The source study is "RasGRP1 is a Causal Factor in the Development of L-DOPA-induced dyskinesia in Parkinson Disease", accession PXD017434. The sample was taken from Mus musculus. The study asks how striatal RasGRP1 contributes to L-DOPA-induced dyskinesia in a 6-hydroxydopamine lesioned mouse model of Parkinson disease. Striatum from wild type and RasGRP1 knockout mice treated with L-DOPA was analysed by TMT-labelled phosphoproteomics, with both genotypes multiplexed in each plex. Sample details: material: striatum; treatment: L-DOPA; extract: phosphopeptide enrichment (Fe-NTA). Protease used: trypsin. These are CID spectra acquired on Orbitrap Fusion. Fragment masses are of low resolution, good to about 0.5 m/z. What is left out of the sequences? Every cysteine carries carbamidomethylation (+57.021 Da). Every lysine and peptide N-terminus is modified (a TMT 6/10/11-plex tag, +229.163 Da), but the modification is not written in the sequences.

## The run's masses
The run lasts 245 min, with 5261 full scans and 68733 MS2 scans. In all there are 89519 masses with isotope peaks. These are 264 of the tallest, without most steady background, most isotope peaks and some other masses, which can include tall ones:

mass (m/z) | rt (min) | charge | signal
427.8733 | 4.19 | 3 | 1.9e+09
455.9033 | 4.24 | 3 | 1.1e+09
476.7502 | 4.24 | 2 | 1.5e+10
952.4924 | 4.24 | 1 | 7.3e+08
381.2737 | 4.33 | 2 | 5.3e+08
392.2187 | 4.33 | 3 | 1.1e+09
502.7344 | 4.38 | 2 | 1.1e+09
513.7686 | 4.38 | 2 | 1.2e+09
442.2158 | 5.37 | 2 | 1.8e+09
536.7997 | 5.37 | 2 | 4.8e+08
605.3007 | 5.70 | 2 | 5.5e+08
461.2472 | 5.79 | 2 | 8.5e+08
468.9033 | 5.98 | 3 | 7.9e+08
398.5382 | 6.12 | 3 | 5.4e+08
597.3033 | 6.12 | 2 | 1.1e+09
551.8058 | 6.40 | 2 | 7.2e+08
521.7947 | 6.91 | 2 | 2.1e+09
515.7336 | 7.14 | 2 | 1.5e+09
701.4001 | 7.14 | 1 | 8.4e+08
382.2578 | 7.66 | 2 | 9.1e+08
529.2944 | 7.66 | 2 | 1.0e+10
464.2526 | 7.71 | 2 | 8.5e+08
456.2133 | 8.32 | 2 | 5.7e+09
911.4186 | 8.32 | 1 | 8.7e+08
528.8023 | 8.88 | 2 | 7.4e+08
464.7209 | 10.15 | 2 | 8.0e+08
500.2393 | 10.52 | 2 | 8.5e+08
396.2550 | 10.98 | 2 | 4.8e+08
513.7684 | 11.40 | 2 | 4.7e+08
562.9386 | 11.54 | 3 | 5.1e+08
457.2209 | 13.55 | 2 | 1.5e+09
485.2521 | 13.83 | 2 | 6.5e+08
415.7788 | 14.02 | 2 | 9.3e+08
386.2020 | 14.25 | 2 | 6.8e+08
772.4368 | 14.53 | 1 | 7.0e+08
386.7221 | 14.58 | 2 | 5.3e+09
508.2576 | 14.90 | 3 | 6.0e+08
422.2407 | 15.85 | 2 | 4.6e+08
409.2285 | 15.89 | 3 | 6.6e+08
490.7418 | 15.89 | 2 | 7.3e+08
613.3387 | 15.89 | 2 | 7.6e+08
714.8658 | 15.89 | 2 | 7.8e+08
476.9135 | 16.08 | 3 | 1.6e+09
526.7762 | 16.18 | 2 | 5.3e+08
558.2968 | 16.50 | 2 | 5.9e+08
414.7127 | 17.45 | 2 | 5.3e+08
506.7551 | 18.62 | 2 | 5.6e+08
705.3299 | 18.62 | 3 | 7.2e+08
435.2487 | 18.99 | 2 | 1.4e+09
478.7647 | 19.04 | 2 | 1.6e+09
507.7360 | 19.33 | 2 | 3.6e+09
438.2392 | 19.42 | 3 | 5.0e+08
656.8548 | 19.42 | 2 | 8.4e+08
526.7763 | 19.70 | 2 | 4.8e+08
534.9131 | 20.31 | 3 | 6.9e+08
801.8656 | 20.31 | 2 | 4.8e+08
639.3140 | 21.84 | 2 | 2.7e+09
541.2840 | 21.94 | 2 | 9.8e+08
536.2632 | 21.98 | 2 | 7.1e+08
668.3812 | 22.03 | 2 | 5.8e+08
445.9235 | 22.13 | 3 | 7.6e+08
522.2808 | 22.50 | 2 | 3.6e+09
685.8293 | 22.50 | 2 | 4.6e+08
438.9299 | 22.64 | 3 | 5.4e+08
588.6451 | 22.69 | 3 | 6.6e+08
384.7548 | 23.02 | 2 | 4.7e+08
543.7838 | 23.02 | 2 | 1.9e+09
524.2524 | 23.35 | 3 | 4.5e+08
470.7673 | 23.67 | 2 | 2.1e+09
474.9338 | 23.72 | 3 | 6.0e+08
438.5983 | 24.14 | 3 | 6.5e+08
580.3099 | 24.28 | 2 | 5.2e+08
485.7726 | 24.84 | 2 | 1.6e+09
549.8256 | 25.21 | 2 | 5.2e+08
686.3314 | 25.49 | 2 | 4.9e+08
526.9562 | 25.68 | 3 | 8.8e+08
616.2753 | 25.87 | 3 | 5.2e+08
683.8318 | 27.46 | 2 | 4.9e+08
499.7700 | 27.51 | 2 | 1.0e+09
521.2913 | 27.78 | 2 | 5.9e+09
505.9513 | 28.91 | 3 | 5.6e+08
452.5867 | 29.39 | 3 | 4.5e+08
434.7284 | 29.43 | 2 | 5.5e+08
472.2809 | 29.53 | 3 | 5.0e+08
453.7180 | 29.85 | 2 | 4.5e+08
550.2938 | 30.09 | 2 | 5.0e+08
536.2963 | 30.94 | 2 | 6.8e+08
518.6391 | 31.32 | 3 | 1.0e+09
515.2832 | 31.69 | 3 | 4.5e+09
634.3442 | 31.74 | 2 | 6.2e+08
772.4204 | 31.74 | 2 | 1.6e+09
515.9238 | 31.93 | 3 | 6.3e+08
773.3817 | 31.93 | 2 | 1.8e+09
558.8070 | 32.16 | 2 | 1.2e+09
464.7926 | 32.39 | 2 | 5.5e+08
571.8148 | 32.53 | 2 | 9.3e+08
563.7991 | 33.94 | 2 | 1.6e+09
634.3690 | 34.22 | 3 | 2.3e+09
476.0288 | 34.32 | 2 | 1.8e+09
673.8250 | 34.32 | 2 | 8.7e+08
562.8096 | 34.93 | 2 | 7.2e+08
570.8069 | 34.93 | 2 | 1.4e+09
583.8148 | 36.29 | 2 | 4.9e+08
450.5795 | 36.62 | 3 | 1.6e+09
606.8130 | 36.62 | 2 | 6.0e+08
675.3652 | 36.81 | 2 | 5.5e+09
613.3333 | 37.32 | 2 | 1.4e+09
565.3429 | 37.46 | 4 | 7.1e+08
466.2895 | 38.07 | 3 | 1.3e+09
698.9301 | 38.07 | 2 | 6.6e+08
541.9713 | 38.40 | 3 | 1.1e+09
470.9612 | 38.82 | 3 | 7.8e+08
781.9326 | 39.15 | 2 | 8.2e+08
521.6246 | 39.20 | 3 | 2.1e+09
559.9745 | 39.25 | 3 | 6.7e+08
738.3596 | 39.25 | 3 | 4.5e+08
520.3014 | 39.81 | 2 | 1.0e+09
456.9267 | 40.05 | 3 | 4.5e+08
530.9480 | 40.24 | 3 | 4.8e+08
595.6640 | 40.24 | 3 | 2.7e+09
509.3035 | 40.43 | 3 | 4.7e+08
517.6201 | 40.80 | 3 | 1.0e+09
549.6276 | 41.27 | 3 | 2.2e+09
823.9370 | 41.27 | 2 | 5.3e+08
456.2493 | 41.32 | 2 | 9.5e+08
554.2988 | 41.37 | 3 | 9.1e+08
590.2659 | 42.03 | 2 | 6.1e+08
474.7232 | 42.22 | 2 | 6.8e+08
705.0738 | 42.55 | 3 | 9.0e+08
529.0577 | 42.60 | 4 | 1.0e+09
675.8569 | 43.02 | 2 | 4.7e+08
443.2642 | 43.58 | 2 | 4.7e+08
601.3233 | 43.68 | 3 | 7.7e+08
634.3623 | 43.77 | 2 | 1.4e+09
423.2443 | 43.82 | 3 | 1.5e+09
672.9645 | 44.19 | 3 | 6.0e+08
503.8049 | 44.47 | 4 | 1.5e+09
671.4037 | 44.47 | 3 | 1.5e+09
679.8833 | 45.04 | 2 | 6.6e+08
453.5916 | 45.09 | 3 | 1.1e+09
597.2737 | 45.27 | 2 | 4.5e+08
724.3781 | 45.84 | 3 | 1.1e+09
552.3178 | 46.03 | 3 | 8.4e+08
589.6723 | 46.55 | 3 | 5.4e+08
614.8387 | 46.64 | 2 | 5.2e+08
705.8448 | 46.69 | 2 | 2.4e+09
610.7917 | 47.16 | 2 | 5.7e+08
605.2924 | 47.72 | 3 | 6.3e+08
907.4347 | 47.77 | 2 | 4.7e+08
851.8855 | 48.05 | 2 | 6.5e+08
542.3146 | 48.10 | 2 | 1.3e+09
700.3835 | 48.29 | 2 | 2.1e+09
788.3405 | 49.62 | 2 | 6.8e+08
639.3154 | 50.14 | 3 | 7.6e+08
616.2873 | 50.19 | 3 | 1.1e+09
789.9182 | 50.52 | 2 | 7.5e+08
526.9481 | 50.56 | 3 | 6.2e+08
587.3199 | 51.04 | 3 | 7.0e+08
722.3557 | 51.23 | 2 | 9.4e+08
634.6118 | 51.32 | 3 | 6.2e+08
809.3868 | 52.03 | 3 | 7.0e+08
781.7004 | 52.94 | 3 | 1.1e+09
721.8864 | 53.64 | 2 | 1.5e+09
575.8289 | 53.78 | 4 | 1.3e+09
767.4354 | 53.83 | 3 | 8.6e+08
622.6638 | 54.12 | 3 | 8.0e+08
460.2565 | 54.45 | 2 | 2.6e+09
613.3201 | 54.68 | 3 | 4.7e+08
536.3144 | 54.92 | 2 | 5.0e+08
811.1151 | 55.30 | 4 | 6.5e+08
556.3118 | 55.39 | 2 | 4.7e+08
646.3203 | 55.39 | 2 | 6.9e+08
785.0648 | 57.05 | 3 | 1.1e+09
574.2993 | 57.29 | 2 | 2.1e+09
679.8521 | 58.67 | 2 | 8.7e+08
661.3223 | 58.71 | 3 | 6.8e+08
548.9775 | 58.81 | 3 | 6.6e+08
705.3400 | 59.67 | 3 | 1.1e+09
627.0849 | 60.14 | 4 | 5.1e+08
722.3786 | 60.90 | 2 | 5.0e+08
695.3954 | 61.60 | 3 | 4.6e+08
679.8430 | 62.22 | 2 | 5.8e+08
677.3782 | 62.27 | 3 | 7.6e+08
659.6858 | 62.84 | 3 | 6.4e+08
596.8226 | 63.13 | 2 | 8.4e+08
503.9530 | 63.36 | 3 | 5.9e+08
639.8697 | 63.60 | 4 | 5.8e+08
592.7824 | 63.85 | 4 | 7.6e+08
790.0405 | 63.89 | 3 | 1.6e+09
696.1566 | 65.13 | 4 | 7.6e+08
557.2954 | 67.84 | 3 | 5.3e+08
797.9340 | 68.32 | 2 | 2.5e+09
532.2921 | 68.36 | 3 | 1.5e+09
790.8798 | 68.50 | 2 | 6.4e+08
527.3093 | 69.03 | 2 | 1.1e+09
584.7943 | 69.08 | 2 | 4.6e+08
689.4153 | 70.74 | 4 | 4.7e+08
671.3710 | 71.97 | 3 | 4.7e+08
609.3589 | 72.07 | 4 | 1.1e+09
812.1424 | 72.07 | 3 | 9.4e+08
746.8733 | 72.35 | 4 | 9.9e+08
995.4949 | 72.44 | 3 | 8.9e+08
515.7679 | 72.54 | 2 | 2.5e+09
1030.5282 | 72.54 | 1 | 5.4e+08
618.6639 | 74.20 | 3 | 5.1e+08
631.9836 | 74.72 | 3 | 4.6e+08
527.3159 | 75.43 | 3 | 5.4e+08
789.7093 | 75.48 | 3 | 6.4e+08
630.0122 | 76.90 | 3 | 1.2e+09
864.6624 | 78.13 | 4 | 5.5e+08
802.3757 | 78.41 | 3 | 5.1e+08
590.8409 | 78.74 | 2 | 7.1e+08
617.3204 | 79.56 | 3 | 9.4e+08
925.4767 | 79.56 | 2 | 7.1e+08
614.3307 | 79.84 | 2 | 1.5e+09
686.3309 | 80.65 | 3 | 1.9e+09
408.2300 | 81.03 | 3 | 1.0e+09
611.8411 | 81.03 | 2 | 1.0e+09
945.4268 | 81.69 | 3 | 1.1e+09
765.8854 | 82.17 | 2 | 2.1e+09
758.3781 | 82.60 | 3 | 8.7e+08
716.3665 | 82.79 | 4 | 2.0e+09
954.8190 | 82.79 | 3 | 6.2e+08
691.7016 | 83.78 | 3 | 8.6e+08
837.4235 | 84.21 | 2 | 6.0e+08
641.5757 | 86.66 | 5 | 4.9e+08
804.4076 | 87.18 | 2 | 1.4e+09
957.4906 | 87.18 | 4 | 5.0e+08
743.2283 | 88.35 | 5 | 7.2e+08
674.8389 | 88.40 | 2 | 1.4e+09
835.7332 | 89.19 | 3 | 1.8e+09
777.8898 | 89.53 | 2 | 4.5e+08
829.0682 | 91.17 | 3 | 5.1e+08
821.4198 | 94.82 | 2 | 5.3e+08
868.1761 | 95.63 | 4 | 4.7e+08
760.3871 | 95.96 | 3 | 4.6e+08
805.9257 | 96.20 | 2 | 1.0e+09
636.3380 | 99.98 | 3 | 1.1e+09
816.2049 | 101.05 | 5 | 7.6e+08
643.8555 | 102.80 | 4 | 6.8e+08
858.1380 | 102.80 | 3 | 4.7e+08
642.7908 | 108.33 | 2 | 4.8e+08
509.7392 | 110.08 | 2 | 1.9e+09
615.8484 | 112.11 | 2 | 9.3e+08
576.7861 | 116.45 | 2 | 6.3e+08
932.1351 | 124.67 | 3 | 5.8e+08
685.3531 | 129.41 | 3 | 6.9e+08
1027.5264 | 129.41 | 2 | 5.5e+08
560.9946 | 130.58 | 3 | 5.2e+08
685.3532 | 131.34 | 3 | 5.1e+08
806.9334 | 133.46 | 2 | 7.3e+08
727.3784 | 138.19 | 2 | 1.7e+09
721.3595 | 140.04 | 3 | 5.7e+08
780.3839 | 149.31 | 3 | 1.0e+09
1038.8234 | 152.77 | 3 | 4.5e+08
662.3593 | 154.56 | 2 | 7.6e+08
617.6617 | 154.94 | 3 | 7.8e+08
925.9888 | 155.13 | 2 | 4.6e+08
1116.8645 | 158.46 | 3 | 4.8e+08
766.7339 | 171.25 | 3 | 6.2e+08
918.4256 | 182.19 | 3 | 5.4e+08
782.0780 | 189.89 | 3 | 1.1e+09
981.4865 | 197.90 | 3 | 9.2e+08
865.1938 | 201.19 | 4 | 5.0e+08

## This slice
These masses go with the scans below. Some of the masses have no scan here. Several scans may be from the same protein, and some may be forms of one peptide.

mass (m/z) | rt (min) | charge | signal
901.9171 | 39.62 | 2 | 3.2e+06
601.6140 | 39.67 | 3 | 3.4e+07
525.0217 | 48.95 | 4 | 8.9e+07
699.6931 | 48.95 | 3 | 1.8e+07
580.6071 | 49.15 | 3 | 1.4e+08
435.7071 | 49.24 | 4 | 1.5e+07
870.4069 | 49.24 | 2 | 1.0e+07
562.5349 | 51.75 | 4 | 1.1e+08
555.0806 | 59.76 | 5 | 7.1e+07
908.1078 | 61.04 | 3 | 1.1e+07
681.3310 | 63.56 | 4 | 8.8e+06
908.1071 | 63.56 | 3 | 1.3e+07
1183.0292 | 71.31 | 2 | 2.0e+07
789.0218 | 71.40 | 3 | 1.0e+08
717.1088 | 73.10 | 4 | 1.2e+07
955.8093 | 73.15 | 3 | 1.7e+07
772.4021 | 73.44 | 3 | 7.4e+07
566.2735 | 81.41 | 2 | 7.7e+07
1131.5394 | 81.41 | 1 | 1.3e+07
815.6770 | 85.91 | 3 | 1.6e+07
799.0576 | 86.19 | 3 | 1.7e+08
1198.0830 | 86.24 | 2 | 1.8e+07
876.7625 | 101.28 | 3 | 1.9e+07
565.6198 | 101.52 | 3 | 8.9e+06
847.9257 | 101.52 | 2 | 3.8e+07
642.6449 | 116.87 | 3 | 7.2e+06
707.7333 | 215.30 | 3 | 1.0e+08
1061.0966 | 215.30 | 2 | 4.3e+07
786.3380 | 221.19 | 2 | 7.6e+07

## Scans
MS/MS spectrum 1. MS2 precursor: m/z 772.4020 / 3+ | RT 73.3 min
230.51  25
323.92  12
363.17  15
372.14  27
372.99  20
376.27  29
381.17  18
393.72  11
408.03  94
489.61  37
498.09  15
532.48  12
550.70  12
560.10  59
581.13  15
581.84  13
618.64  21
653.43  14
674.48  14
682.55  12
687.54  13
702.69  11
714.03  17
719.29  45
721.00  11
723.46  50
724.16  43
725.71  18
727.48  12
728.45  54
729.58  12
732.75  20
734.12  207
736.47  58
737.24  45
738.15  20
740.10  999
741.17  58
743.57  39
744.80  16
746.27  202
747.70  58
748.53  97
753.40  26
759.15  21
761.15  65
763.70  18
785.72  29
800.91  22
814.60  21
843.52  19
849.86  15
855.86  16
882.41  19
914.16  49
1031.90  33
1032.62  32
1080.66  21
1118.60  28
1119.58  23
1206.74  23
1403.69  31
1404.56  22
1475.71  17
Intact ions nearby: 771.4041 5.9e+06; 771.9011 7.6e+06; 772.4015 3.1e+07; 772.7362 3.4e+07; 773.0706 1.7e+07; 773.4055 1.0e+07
Assignments:
376.27 → y1 +K
746.27 → y4 +QEL
1118.60 → y7 +PCD
1403.69 → y10 +PTS
674.48 → b2 +SK
914.16 → b12^2+
728.45 → y4-H2O
743.57 → b3-H3PO4
372.14 → b3-H3PO4^2+
814.60 → b4-H3PO4
408.03 → b4-H3PO4^2+
736.47 → b10-H3PO4^2+
740.10 → p-H3PO4^3+
729.58 → y4-H2O isotope
1119.58 → y7 isotope
1404.56 → y10 isotope
Suggested sequence: SKS[+79.9663]APTSPCDQELK
Assignment confidence: likely
Runners-up: S[+79.9663]KSAPTSPCDQELK - unlikely
The fragments leave the site open.
From: Protein kinase C epsilon type (Prkce, P16054)

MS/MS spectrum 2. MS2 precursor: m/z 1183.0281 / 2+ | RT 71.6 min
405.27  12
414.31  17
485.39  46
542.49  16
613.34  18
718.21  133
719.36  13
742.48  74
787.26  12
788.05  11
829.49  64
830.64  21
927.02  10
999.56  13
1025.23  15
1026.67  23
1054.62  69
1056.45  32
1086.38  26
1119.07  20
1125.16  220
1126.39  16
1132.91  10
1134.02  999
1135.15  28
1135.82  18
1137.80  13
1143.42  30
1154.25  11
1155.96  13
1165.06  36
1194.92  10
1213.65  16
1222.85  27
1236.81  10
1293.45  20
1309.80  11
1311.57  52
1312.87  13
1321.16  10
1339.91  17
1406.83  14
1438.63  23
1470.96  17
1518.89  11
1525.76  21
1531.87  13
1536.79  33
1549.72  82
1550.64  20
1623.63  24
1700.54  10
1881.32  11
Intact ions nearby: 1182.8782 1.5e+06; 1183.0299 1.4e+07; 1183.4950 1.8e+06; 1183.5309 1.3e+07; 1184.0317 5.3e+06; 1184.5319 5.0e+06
Assignments:
718.21 → y6
1056.45 → y9 +GNS[+79.9663]
1143.42 → y10 +S
1311.57 → y12 +PA
1536.79 → y14 +PQ
1623.63 → y15 +S
414.31 → b2 +LA
485.39 → b3 +A
742.48 → b6 +GAE
829.49 → b7 +S
1054.62 → b9 +PQ
1222.85 → b11 +PA
1213.65 → y12-H3PO4
1293.45 → y12-H2O
1438.63 → y14-H3PO4
1525.76 → y15-H3PO4
1549.72 → b15-H3PO4
1026.67 → a9
1134.02 → p-H3PO4^2+
719.36 → y6 isotope
830.64 → b7 isotope
1550.64 → b15-H3PO4 isotope
Suggested sequence: LAAGAESPQPASGNS[+79.9663]PSEDDR
Assignment confidence: confident
Runners-up: none
From: Protein kinase C epsilon type (Prkce, P16054)

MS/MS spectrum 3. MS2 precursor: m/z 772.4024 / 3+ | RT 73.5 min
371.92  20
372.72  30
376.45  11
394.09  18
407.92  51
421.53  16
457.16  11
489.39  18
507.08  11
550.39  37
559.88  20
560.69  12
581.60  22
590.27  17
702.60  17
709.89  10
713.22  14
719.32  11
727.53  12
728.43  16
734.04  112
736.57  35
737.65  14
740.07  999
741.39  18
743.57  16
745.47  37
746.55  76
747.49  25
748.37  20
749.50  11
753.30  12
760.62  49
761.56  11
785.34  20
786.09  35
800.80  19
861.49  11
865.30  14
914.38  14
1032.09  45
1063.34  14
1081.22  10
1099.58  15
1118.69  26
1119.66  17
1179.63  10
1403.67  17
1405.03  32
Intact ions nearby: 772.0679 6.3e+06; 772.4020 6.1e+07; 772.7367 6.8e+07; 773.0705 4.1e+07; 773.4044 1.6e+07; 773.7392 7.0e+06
Assignments:
746.55 → y4
1118.69 → y7 +PCD
559.88 → y7^2+
372.72 → b3-H3PO4^2+
407.92 → b4-H3PO4^2+
550.39 → b7-H3PO4^2+
740.07 → p-H3PO4^3+
747.49 → y4 isotope
1119.66 → y7 isotope
Suggested sequence: S[+79.9663]KSAPTSPCDQELK
Assignment confidence: possible
Runners-up: SKS[+79.9663]APTSPCDQELK - possible
The fragments leave the site open.
From: Protein kinase C epsilon type (Prkce, P16054)

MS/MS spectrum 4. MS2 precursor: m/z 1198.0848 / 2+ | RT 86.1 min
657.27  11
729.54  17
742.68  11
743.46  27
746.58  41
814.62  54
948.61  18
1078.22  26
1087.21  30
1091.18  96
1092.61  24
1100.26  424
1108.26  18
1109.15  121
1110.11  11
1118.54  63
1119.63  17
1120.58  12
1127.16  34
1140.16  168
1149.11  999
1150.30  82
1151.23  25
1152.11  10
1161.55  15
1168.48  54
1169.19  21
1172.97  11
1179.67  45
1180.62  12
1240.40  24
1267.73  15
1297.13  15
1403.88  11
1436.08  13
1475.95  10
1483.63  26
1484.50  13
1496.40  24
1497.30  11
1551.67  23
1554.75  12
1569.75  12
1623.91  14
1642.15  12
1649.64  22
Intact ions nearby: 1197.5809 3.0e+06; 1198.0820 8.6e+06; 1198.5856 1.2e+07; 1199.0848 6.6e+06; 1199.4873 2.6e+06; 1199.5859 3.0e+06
Assignments:
746.58 → y4
1118.54 → y7 +PCD
1483.63 → y10 +PTS[+79.9663]
1649.64 → b10
743.46 → b3-H3PO4
814.62 → b4-H3PO4
1092.61 → b6-H2O
1179.67 → b7-H3PO4
1551.67 → b10-H3PO4
1149.11 → p-H3PO4^2+
1119.63 → y7 isotope
1180.62 → b7-H3PO4 isotope
1484.50 → y10 isotope
Suggested sequence: SKS[+79.9663]APTS[+79.9663]PCDQELK
Assignment confidence: possible
Runners-up: S[+79.9663]KSAPTS[+79.9663]PCDQELK - unlikely; SKS[+79.9663]APT[+79.9663]SPCDQELK - unlikely
The fragments leave the site open.
From: Protein kinase C epsilon type (Prkce, P16054)

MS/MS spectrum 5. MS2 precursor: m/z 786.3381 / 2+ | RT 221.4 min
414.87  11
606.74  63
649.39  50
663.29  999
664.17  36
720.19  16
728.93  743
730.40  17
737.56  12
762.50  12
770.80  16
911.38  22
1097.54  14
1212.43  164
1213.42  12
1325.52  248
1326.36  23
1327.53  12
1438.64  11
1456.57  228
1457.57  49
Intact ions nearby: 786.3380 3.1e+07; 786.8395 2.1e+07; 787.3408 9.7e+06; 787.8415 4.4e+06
Assignments:
911.38 → b5
1212.43 → b8 +GED
1325.52 → b9 +L
1456.57 → b10 +M
1438.64 → b10-H2O
1213.42 → b8 isotope
1326.36 → b9 isotope
1457.57 → b10 isotope
Suggested sequence: GFSY[+79.9663]FGEDLMP
Assignment confidence: probable
Runners-up: GFS[+79.9663]YFGEDLMP - unlikely
The fragments leave the site open.
From: Protein kinase C epsilon type (Prkce, P16054)

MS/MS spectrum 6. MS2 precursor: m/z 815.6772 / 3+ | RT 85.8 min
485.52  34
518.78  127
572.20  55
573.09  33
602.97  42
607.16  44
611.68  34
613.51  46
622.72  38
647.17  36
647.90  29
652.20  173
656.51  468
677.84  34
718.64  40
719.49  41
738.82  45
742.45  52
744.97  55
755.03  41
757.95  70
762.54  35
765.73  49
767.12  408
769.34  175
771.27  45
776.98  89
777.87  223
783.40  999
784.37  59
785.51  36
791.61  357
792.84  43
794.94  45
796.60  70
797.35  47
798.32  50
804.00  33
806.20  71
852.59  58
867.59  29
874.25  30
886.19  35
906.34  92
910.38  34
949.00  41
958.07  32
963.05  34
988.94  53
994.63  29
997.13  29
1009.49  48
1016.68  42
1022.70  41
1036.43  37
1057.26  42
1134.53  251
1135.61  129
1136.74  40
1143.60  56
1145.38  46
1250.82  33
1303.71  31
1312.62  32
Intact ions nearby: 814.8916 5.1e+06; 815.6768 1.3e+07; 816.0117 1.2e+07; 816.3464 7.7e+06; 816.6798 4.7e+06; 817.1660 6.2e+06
Assignments:
572.20 → y10^2+
656.51 → y12^2+ +PA
613.51 → b5
742.45 → b6 +E
1134.53 → b9 +S[+79.9663]PQ
652.20 → b11^2+ +PA
518.78 → b9-H3PO4^2+
783.40 → p-H3PO4^3+
1135.61 → b9 isotope
Suggested sequence: LAAGAES[+79.9663]PQPASGNS[+79.9663]PSEDDR
Assignment confidence: likely
Runners-up: LAAGAES[+79.9663]PQPASGNSPS[+79.9663]EDDR - unlikely
The fragments leave the site open.
From: Protein kinase C epsilon type (Prkce, P16054)

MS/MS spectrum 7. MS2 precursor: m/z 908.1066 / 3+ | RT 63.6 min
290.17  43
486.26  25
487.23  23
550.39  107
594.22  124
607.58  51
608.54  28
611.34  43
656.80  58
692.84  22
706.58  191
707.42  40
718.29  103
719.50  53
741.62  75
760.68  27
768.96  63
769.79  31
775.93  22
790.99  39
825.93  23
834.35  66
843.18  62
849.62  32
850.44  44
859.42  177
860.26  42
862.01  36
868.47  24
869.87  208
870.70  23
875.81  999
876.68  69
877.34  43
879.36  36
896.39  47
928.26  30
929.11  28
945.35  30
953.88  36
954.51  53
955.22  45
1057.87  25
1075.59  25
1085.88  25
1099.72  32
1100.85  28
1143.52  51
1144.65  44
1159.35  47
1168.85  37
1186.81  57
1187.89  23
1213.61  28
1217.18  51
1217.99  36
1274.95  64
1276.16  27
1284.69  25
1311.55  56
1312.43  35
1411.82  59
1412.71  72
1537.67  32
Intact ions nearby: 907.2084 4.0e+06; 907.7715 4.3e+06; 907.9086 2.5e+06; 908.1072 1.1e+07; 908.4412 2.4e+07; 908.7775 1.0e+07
Relative to scan 2, this peptide measures about 357.26 Da heavier. Shared peaks include scan 2's y6, y10 and y12. Shifted by that mass: that scan's b6 to 1099.72 (b7 here), b7 to 1186.81 (b8 here), b9 to 1411.82 (b10 here).
Assignments:
290.17 → y2 +DR
718.29 → y6
1143.52 → y10
1311.55 → y12 +PA
768.96 → y14^2+ +PQ
1099.72 → b7
550.39 → b7^2+
1186.81 → b8 +S
594.22 → b8^2+
1411.82 → b10 +PQ
706.58 → b10^2+
1217.18 → b20^2+
1213.61 → y12-H3PO4
875.81 → p-H3PO4^3+
1144.65 → y10 isotope
1187.89 → b8 isotope
1312.43 → y12 isotope
Suggested sequence: KLAAGAESPQPASGNS[+79.9663]PSEDDR
Assignment confidence: probable
Runners-up: none
From: Protein kinase C epsilon type (Prkce, P16054)

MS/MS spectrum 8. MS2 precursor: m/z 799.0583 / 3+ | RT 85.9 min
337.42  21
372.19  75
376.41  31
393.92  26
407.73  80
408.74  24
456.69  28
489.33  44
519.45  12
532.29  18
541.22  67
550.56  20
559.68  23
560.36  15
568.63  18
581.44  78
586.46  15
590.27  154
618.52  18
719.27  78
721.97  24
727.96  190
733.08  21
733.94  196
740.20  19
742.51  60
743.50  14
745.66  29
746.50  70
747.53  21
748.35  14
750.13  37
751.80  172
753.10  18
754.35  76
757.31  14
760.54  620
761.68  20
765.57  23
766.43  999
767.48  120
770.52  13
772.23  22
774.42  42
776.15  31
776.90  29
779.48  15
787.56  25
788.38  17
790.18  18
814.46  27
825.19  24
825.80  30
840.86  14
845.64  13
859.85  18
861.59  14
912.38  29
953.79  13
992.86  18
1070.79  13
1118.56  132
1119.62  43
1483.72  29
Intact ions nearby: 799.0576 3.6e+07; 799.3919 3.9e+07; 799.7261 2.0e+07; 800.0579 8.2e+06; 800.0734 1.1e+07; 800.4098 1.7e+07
Assignments:
376.41 → y1 +K
489.33 → y2 +L
746.50 → y4 +QE
1118.56 → y7 +PCD
559.68 → y7^2+
1483.72 → y10 +PTS[+79.9663]
742.51 → y10^2+
754.35 → b2 +S[+79.9663]K
912.38 → b4 +SA
372.19 → b3-H3PO4^2+
814.46 → b4-H3PO4
407.73 → b4-H3PO4^2+
590.27 → b7-H3PO4^2+
719.27 → b9-H3PO4^2+
766.43 → p-H3PO4^3+
747.53 → y4 isotope
1119.62 → y7 isotope
Suggested sequence: S[+79.9663]KSAPTS[+79.9663]PCDQELK
Assignment confidence: likely
Runners-up: SKS[+79.9663]APTS[+79.9663]PCDQELK - unlikely; S[+79.9663]KSAPT[+79.9663]SPCDQELK - unlikely
The fragments leave the site open.
From: Protein kinase C epsilon type (Prkce, P16054)

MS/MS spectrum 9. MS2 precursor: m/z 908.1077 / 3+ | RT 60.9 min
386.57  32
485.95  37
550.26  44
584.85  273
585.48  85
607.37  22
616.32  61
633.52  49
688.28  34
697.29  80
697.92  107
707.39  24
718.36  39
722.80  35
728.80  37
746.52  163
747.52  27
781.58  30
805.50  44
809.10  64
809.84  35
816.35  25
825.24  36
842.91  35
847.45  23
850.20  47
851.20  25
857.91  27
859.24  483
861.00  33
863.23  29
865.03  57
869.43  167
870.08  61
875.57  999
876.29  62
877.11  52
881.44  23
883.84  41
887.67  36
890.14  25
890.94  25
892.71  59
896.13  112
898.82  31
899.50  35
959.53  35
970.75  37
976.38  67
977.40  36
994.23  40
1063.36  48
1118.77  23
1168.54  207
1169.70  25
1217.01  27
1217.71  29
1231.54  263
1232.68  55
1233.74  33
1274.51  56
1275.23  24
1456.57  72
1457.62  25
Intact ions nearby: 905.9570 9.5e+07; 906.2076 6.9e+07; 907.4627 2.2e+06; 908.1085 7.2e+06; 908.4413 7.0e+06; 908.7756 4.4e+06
Assignments:
718.36 → y6
805.50 → y7 +S
1063.36 → y10 +SGN
1231.54 → y12 +PA
616.32 → y12^2+
1456.57 → y14 +PQ
728.80 → y14^2+
899.50 → b5
970.75 → b6 +A
746.52 → b10^2+
1217.01 → b20^2+
584.85 → b8-H3PO4^2+
633.52 → b9-H3PO4^2+
697.29 → b10-H3PO4^2+
781.58 → b12-H3PO4^2+
825.24 → b13-H3PO4^2+
1168.54 → b8-H3PO4 or b20-H3PO4^2+
875.57 → p-H3PO4^3+
1232.68 → y12 isotope
1457.62 → y14 isotope
Suggested sequence: KLAAGAES[+79.9663]PQPASGNSPSEDDR
Assignment confidence: confident
Runners-up: none
From: Protein kinase C epsilon type (Prkce, P16054)

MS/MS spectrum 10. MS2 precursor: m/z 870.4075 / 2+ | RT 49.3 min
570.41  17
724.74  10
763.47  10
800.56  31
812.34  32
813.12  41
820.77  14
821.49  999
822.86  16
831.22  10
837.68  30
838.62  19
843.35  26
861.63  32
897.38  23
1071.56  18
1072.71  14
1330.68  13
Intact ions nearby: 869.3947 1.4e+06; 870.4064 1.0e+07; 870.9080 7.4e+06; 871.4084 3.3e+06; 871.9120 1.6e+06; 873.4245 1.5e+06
Assignments:
897.38 → y7
843.35 → b5
1330.68 → b10-H3PO4
821.49 → p-H3PO4^2+
861.63 → p-H2O^2+
Suggested sequence: ALS[+79.9663]FDNRGEEHR
Assignment confidence: probable
Runners-up: none
From: Protein kinase C epsilon type (Prkce, P16054)

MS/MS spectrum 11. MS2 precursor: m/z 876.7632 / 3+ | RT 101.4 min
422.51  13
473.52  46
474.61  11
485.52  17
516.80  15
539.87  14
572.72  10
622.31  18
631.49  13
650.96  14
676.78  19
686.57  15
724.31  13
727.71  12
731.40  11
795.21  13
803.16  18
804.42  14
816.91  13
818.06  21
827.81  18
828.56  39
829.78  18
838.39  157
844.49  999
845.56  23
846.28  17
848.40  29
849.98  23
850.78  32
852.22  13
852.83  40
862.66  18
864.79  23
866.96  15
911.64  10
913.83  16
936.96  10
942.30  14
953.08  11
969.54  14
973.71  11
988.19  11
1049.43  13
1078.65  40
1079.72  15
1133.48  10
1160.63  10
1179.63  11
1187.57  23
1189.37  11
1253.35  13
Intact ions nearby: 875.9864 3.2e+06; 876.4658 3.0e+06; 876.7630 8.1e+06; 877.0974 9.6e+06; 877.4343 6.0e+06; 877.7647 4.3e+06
Assignments:
473.52 → y2 +PK
864.79 → y13^2+
844.49 → p-H3PO4^3+
474.61 → y2 isotope
Suggested sequence: EAEAQAAMEANSEGS[+79.9663]LTRPK
Assignment confidence: possible
Runners-up: EAEAQAAMEANS[+79.9663]EGSLTRPK - unlikely; EAEAQAAMEANSEGSLT[+79.9663]RPK - unlikely
The fragments leave the site open.
From: Complexin-1 (Cplx1, P63040)

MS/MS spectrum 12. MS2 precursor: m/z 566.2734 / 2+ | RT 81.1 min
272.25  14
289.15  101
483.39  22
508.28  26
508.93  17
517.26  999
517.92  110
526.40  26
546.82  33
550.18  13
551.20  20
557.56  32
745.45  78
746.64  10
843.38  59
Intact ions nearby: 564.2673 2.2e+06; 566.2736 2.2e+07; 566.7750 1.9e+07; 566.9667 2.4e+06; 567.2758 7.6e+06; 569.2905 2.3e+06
Assignments:
289.15 → y2 +NR
551.20 → y4 +FD
843.38 → b5
483.39 → b3-H3PO4
745.45 → b5-H3PO4
517.26 → p-H3PO4^2+
746.64 → b5-H3PO4 isotope
Suggested sequence: ALS[+79.9663]FDNR
Assignment confidence: probable
Runners-up: none
From: Protein kinase C epsilon type (Prkce, P16054)

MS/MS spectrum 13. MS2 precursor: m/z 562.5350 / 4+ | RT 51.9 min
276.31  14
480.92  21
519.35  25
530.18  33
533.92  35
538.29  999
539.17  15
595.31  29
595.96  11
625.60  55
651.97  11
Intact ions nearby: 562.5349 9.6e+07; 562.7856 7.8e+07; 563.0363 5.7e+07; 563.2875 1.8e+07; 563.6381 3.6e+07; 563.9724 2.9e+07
Assignments:
530.18 → y8^2+
625.60 → b12-H3PO4^3+
538.29 → p-H3PO4^4+
Suggested sequence: SKEEQELHDIHS[+79.9663]TR
Assignment confidence: likely
Runners-up: SKEEQELHDIHST[+79.9663]R - unlikely
The fragments leave the site open.
From: Neuronal membrane glycoprotein M6-a (Gpm6a, P35802)

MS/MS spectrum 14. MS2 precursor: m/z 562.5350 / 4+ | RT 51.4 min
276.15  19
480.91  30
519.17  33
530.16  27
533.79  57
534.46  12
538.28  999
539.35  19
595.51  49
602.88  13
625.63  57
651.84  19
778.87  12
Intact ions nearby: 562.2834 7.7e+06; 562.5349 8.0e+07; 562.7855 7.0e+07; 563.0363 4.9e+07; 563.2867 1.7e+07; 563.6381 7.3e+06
Assignments:
276.15 → y2 +TR
530.16 → y8^2+
625.63 → b12-H3PO4^3+
538.28 → p-H3PO4^4+
Suggested sequence: SKEEQELHDIHS[+79.9663]TR
Assignment confidence: likely
Runners-up: SKEEQELHDIHST[+79.9663]R - unlikely
The fragments leave the site open.
From: Neuronal membrane glycoprotein M6-a (Gpm6a, P35802)

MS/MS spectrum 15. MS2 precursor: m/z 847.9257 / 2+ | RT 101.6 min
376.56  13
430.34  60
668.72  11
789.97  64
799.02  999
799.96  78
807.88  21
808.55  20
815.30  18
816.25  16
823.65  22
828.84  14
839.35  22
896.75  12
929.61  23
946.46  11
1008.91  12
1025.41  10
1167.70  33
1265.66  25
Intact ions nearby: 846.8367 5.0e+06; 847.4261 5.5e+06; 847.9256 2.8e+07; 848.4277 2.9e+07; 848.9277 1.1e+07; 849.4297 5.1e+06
Assignments:
376.56 → y1 +K
1265.66 → y8
430.34 → b2 +AE
808.55 → y5-H3PO4
1167.70 → y8-H3PO4
929.61 → b7-H3PO4
799.02 → p-H3PO4^2+
839.35 → p-H2O^2+
Suggested sequence: AEPYVAS[+79.9663]EYK
Assignment confidence: probable
Runners-up: none
From: Dedicator of cytokinesis protein 9 (Dock9, Q8BIK4)

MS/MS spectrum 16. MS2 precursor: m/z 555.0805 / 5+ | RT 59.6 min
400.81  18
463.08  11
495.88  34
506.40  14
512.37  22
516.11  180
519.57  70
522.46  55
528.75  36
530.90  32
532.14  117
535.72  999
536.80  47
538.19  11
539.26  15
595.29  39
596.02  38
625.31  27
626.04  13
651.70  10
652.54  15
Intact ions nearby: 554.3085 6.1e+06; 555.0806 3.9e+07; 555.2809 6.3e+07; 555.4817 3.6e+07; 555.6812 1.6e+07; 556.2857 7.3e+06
Assignments:
530.90 → b5^2+
595.29 → b6^2+ +E
535.72 → p-H3PO4^5+
Suggested sequence: SKEEQELHDIHS[+79.9663]T[+79.9663]RSK
Assignment confidence: possible
Runners-up: SKEEQELHDIHS[+79.9663]TRS[+79.9663]K - unlikely; SKEEQELHDIHST[+79.9663]RS[+79.9663]K - unlikely
The fragments leave the site open.
From: Neuronal membrane glycoprotein M6-a (Gpm6a, P35802), if the peptide is right

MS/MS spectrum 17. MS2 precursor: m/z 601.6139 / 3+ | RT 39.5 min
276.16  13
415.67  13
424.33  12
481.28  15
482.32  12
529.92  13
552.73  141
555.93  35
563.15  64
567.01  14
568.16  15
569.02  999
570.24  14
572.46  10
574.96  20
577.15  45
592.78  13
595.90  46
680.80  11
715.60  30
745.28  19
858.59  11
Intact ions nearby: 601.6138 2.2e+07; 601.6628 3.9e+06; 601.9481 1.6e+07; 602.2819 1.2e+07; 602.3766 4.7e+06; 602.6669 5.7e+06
Assignments:
555.93 → b7^2+
563.15 → y4-NH3
715.60 → b10-H3PO4^2+
569.02 → p-H3PO4^3+
595.90 → p-H2O^3+
Suggested sequence: EEQELHDIHS[+79.9663]TR
Assignment confidence: probable
Runners-up: EEQELHDIHST[+79.9663]R - unlikely
The fragments leave the site open.
From: Neuronal membrane glycoprotein M6-a (Gpm6a, P35802)

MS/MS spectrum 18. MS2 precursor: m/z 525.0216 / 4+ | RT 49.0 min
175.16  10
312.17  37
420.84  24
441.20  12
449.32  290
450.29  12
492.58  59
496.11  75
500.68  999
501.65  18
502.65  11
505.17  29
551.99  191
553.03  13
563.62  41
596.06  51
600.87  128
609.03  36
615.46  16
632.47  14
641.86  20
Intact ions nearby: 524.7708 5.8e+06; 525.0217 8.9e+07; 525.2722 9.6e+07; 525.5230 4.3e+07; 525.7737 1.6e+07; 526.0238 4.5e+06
Assignments:
312.17 → y2 +HR
449.32 → y7^2+
600.87 → b6^2+
641.86 → b12^3+
420.84 → b4-H3PO4^2+
551.99 → b6-H3PO4^2+
563.62 → b11-H3PO4^3+
500.68 → p-H3PO4^4+
Suggested sequence: KALS[+79.9663]FDNRGEEHR
Assignment confidence: probable
Runners-up: none
From: Protein kinase C epsilon type (Prkce, P16054)

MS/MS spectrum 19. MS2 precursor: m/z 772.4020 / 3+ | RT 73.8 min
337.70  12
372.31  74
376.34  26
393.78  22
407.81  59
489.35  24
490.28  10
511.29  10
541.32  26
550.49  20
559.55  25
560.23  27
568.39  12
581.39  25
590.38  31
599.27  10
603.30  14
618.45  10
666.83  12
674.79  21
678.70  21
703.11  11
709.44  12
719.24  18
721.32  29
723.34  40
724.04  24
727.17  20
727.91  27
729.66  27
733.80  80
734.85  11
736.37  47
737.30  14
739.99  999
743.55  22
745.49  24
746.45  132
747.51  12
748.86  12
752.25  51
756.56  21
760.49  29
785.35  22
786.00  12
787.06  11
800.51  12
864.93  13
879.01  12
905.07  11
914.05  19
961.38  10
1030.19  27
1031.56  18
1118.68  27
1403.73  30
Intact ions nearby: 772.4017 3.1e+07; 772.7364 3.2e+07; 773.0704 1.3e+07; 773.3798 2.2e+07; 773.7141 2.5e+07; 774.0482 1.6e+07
Assignments:
376.34 → y1 +K
489.35 → y2 +L
746.45 → y4 +QE
1118.68 → y7 +PCD
1403.73 → y10 +PTS
727.91 → b9^2+
785.35 → b10^2+ +D
743.55 → b3-H3PO4
372.31 → b3-H3PO4^2+
407.81 → b4-H3PO4^2+
550.49 → b7-H3PO4^2+
590.38 → b7-H2O^2+
736.37 → b10-H3PO4^2+
739.99 → p-H3PO4^3+
490.28 → y2 isotope
747.51 → y4 isotope
Suggested sequence: SKS[+79.9663]APTSPCDQELK
Assignment confidence: likely
Runners-up: S[+79.9663]KSAPTSPCDQELK - unlikely
The fragments leave the site open.
From: Protein kinase C epsilon type (Prkce, P16054)

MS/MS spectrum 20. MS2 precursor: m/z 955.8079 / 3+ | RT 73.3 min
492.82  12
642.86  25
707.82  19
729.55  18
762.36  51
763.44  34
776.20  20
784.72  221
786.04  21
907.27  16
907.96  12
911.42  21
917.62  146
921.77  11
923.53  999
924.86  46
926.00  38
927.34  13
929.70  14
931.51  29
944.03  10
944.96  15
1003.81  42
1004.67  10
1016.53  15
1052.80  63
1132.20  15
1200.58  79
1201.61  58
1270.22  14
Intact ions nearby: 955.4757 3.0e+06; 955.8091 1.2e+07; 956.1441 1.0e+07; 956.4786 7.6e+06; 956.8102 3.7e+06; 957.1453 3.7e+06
Assignments:
642.86 → y10^2+
784.72 → y13^2+ +PGE
1052.80 → y18^2+
762.36 → b6
911.42 → y16-H3PO4^2+
1003.81 → y18-H3PO4^2+
1200.58 → b11-H3PO4
923.53 → p-H3PO4^3+
1201.61 → b11-H3PO4 isotope
Suggested sequence: ASSATDGQLAS[+79.9663]PGENGEVRPGQAK
Assignment confidence: probable
Runners-up: none
From: Protein kinase C epsilon type (Prkce, P16054)

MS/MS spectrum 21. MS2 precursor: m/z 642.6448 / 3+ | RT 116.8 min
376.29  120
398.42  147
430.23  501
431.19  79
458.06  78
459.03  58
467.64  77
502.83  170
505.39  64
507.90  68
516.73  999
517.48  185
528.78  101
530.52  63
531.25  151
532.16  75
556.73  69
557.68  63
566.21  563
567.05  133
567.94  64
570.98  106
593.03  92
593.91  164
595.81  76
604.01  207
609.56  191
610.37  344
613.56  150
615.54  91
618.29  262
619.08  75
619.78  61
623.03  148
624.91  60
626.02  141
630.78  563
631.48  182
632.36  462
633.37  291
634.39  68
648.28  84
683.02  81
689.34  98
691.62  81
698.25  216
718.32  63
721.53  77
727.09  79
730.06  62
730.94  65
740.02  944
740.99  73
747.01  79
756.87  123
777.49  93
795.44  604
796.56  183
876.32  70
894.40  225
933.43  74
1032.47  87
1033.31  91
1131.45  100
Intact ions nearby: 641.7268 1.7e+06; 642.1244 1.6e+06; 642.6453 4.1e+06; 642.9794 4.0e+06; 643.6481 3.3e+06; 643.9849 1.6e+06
Assignments:
430.23 → y4
531.25 → y5 +T
632.36 → y6 +T
795.44 → y7 +Y
398.42 → y7^2+
894.40 → y8 +V
718.32 → b4
933.43 → b6 +TN
1032.47 → b7 +V
516.73 → b7^2+
1131.45 → b8 +V
566.21 → b8^2+
648.28 → b9^2+ +Y
698.25 → b10^2+ +T
595.81 → y11-H2O^2+
507.90 → b7-H2O^2+
517.48 → b8-H3PO4^2+
689.34 → b10-H2O^2+
740.02 → b11-H2O^2+
376.29 → a2
610.37 → p-H3PO4^3+
431.19 → y4 isotope
796.56 → y7 isotope
Suggested sequence: SSFS[+79.9663]TNVVYTTPGTR
Assignment confidence: possible
Runners-up: SS[+79.9663]FSTNVVYTTPGTR - unlikely; S[+79.9663]SFSTNVVYTTPGTR - unlikely; SSFST[+79.9663]NVVYTTPGTR - unlikely
The fragments leave the site open.
From: Adenylate cyclase type 1 (Adcy1, O88444)

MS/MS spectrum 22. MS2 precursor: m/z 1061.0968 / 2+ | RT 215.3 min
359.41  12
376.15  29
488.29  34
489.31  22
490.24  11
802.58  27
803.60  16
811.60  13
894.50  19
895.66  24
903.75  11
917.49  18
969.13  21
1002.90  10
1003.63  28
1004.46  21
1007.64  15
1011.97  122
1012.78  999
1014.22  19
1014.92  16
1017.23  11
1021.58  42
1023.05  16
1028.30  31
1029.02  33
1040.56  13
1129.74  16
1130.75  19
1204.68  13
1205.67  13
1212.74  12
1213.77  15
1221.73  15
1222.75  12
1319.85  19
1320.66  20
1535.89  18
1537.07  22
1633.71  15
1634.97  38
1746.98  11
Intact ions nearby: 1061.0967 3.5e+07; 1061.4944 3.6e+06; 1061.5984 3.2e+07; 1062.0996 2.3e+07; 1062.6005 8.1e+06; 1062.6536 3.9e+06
Assignments:
376.15 → y1 +K
802.58 → y5
1537.07 → y11
488.29 → b2 +EE
1204.68 → b8
1212.74 → y9-H3PO4
894.50 → b6-H3PO4
1007.64 → b7-H3PO4
1221.73 → b9-H3PO4
1011.97 → p-H3PO4^2+
803.60 → y5 isotope
1222.75 → b9-H3PO4 isotope
Suggested sequence: EEPILT[+79.9663]LVDEAIIK
Assignment confidence: confident
Runners-up: none
From: Protein kinase C epsilon type (Prkce, P16054)

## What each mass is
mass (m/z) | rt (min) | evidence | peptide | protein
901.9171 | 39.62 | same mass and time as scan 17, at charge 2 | EEQELHDIHS[+79.9663]TR (site uncertain) | Gpm6a
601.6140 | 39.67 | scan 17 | EEQELHDIHS[+79.9663]TR (site uncertain) | Gpm6a
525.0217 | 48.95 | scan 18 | KALS[+79.9663]FDNRGEEHR | Prkce
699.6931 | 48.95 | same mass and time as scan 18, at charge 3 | KALS[+79.9663]FDNRGEEHR | Prkce
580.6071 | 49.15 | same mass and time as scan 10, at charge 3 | ALS[+79.9663]FDNRGEEHR | Prkce
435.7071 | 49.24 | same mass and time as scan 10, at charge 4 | ALS[+79.9663]FDNRGEEHR | Prkce
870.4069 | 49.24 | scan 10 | ALS[+79.9663]FDNRGEEHR | Prkce
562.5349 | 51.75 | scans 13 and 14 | SKEEQELHDIHS[+79.9663]TR (site uncertain) | Gpm6a
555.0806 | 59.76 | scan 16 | SKEEQELHDIHS[+79.9663]T[+79.9663]RSK (only a guess) | Gpm6a, if the peptide is right
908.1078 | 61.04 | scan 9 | KLAAGAES[+79.9663]PQPASGNSPSEDDR | Prkce
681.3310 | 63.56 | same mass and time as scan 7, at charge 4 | KLAAGAESPQPASGNS[+79.9663]PSEDDR | Prkce
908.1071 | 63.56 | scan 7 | KLAAGAESPQPASGNS[+79.9663]PSEDDR | Prkce
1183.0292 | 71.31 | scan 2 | LAAGAESPQPASGNS[+79.9663]PSEDDR | Prkce
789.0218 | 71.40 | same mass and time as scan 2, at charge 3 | LAAGAESPQPASGNS[+79.9663]PSEDDR | Prkce
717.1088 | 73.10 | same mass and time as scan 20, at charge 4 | ASSATDGQLAS[+79.9663]PGENGEVRPGQAK | Prkce
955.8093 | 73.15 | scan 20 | ASSATDGQLAS[+79.9663]PGENGEVRPGQAK | Prkce
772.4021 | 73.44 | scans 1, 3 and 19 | SKS[+79.9663]APTSPCDQELK (site uncertain) | Prkce
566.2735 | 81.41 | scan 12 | ALS[+79.9663]FDNR | Prkce
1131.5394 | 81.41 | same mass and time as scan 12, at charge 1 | ALS[+79.9663]FDNR | Prkce
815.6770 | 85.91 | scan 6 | LAAGAES[+79.9663]PQPASGNS[+79.9663]PSEDDR (site uncertain) | Prkce
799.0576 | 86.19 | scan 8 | S[+79.9663]KSAPTS[+79.9663]PCDQELK (site uncertain) | Prkce
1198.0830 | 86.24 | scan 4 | SKS[+79.9663]APTS[+79.9663]PCDQELK (site uncertain) | Prkce
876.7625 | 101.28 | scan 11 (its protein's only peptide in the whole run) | EAEAQAAMEANSEGS[+79.9663]LTRPK (site uncertain) | Cplx1 (rests on one peptide)
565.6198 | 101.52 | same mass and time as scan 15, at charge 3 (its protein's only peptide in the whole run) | AEPYVAS[+79.9663]EYK | Dock9 (rests on one peptide)
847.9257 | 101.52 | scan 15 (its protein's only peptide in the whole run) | AEPYVAS[+79.9663]EYK | Dock9 (rests on one peptide)
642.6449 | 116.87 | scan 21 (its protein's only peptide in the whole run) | SSFS[+79.9663]TNVVYTTPGTR (site uncertain) | Adcy1 (rests on one peptide)
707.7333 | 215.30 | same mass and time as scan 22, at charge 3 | EEPILT[+79.9663]LVDEAIIK | Prkce
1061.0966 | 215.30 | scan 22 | EEPILT[+79.9663]LVDEAIIK | Prkce
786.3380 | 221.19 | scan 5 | GFSY[+79.9663]FGEDLMP (site uncertain) | Prkce

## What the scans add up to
- Scans 1, 2, 3, 4, 5, 6, 7, 8, 9, 10, 12, 18, 19, 20 and 22: 9 peptides of Protein kinase C epsilon type (Prkce, P16054). These scans cover residues 322-357, 365-401, 705-718 and 727-737 of its 737 residues.
- Scans 13, 14 and 17: 2 peptides of Neuronal membrane glycoprotein M6-a (Gpm6a, P35802). These scans cover residues 256-269 of its 278 residues. Scan 16 may belong here too.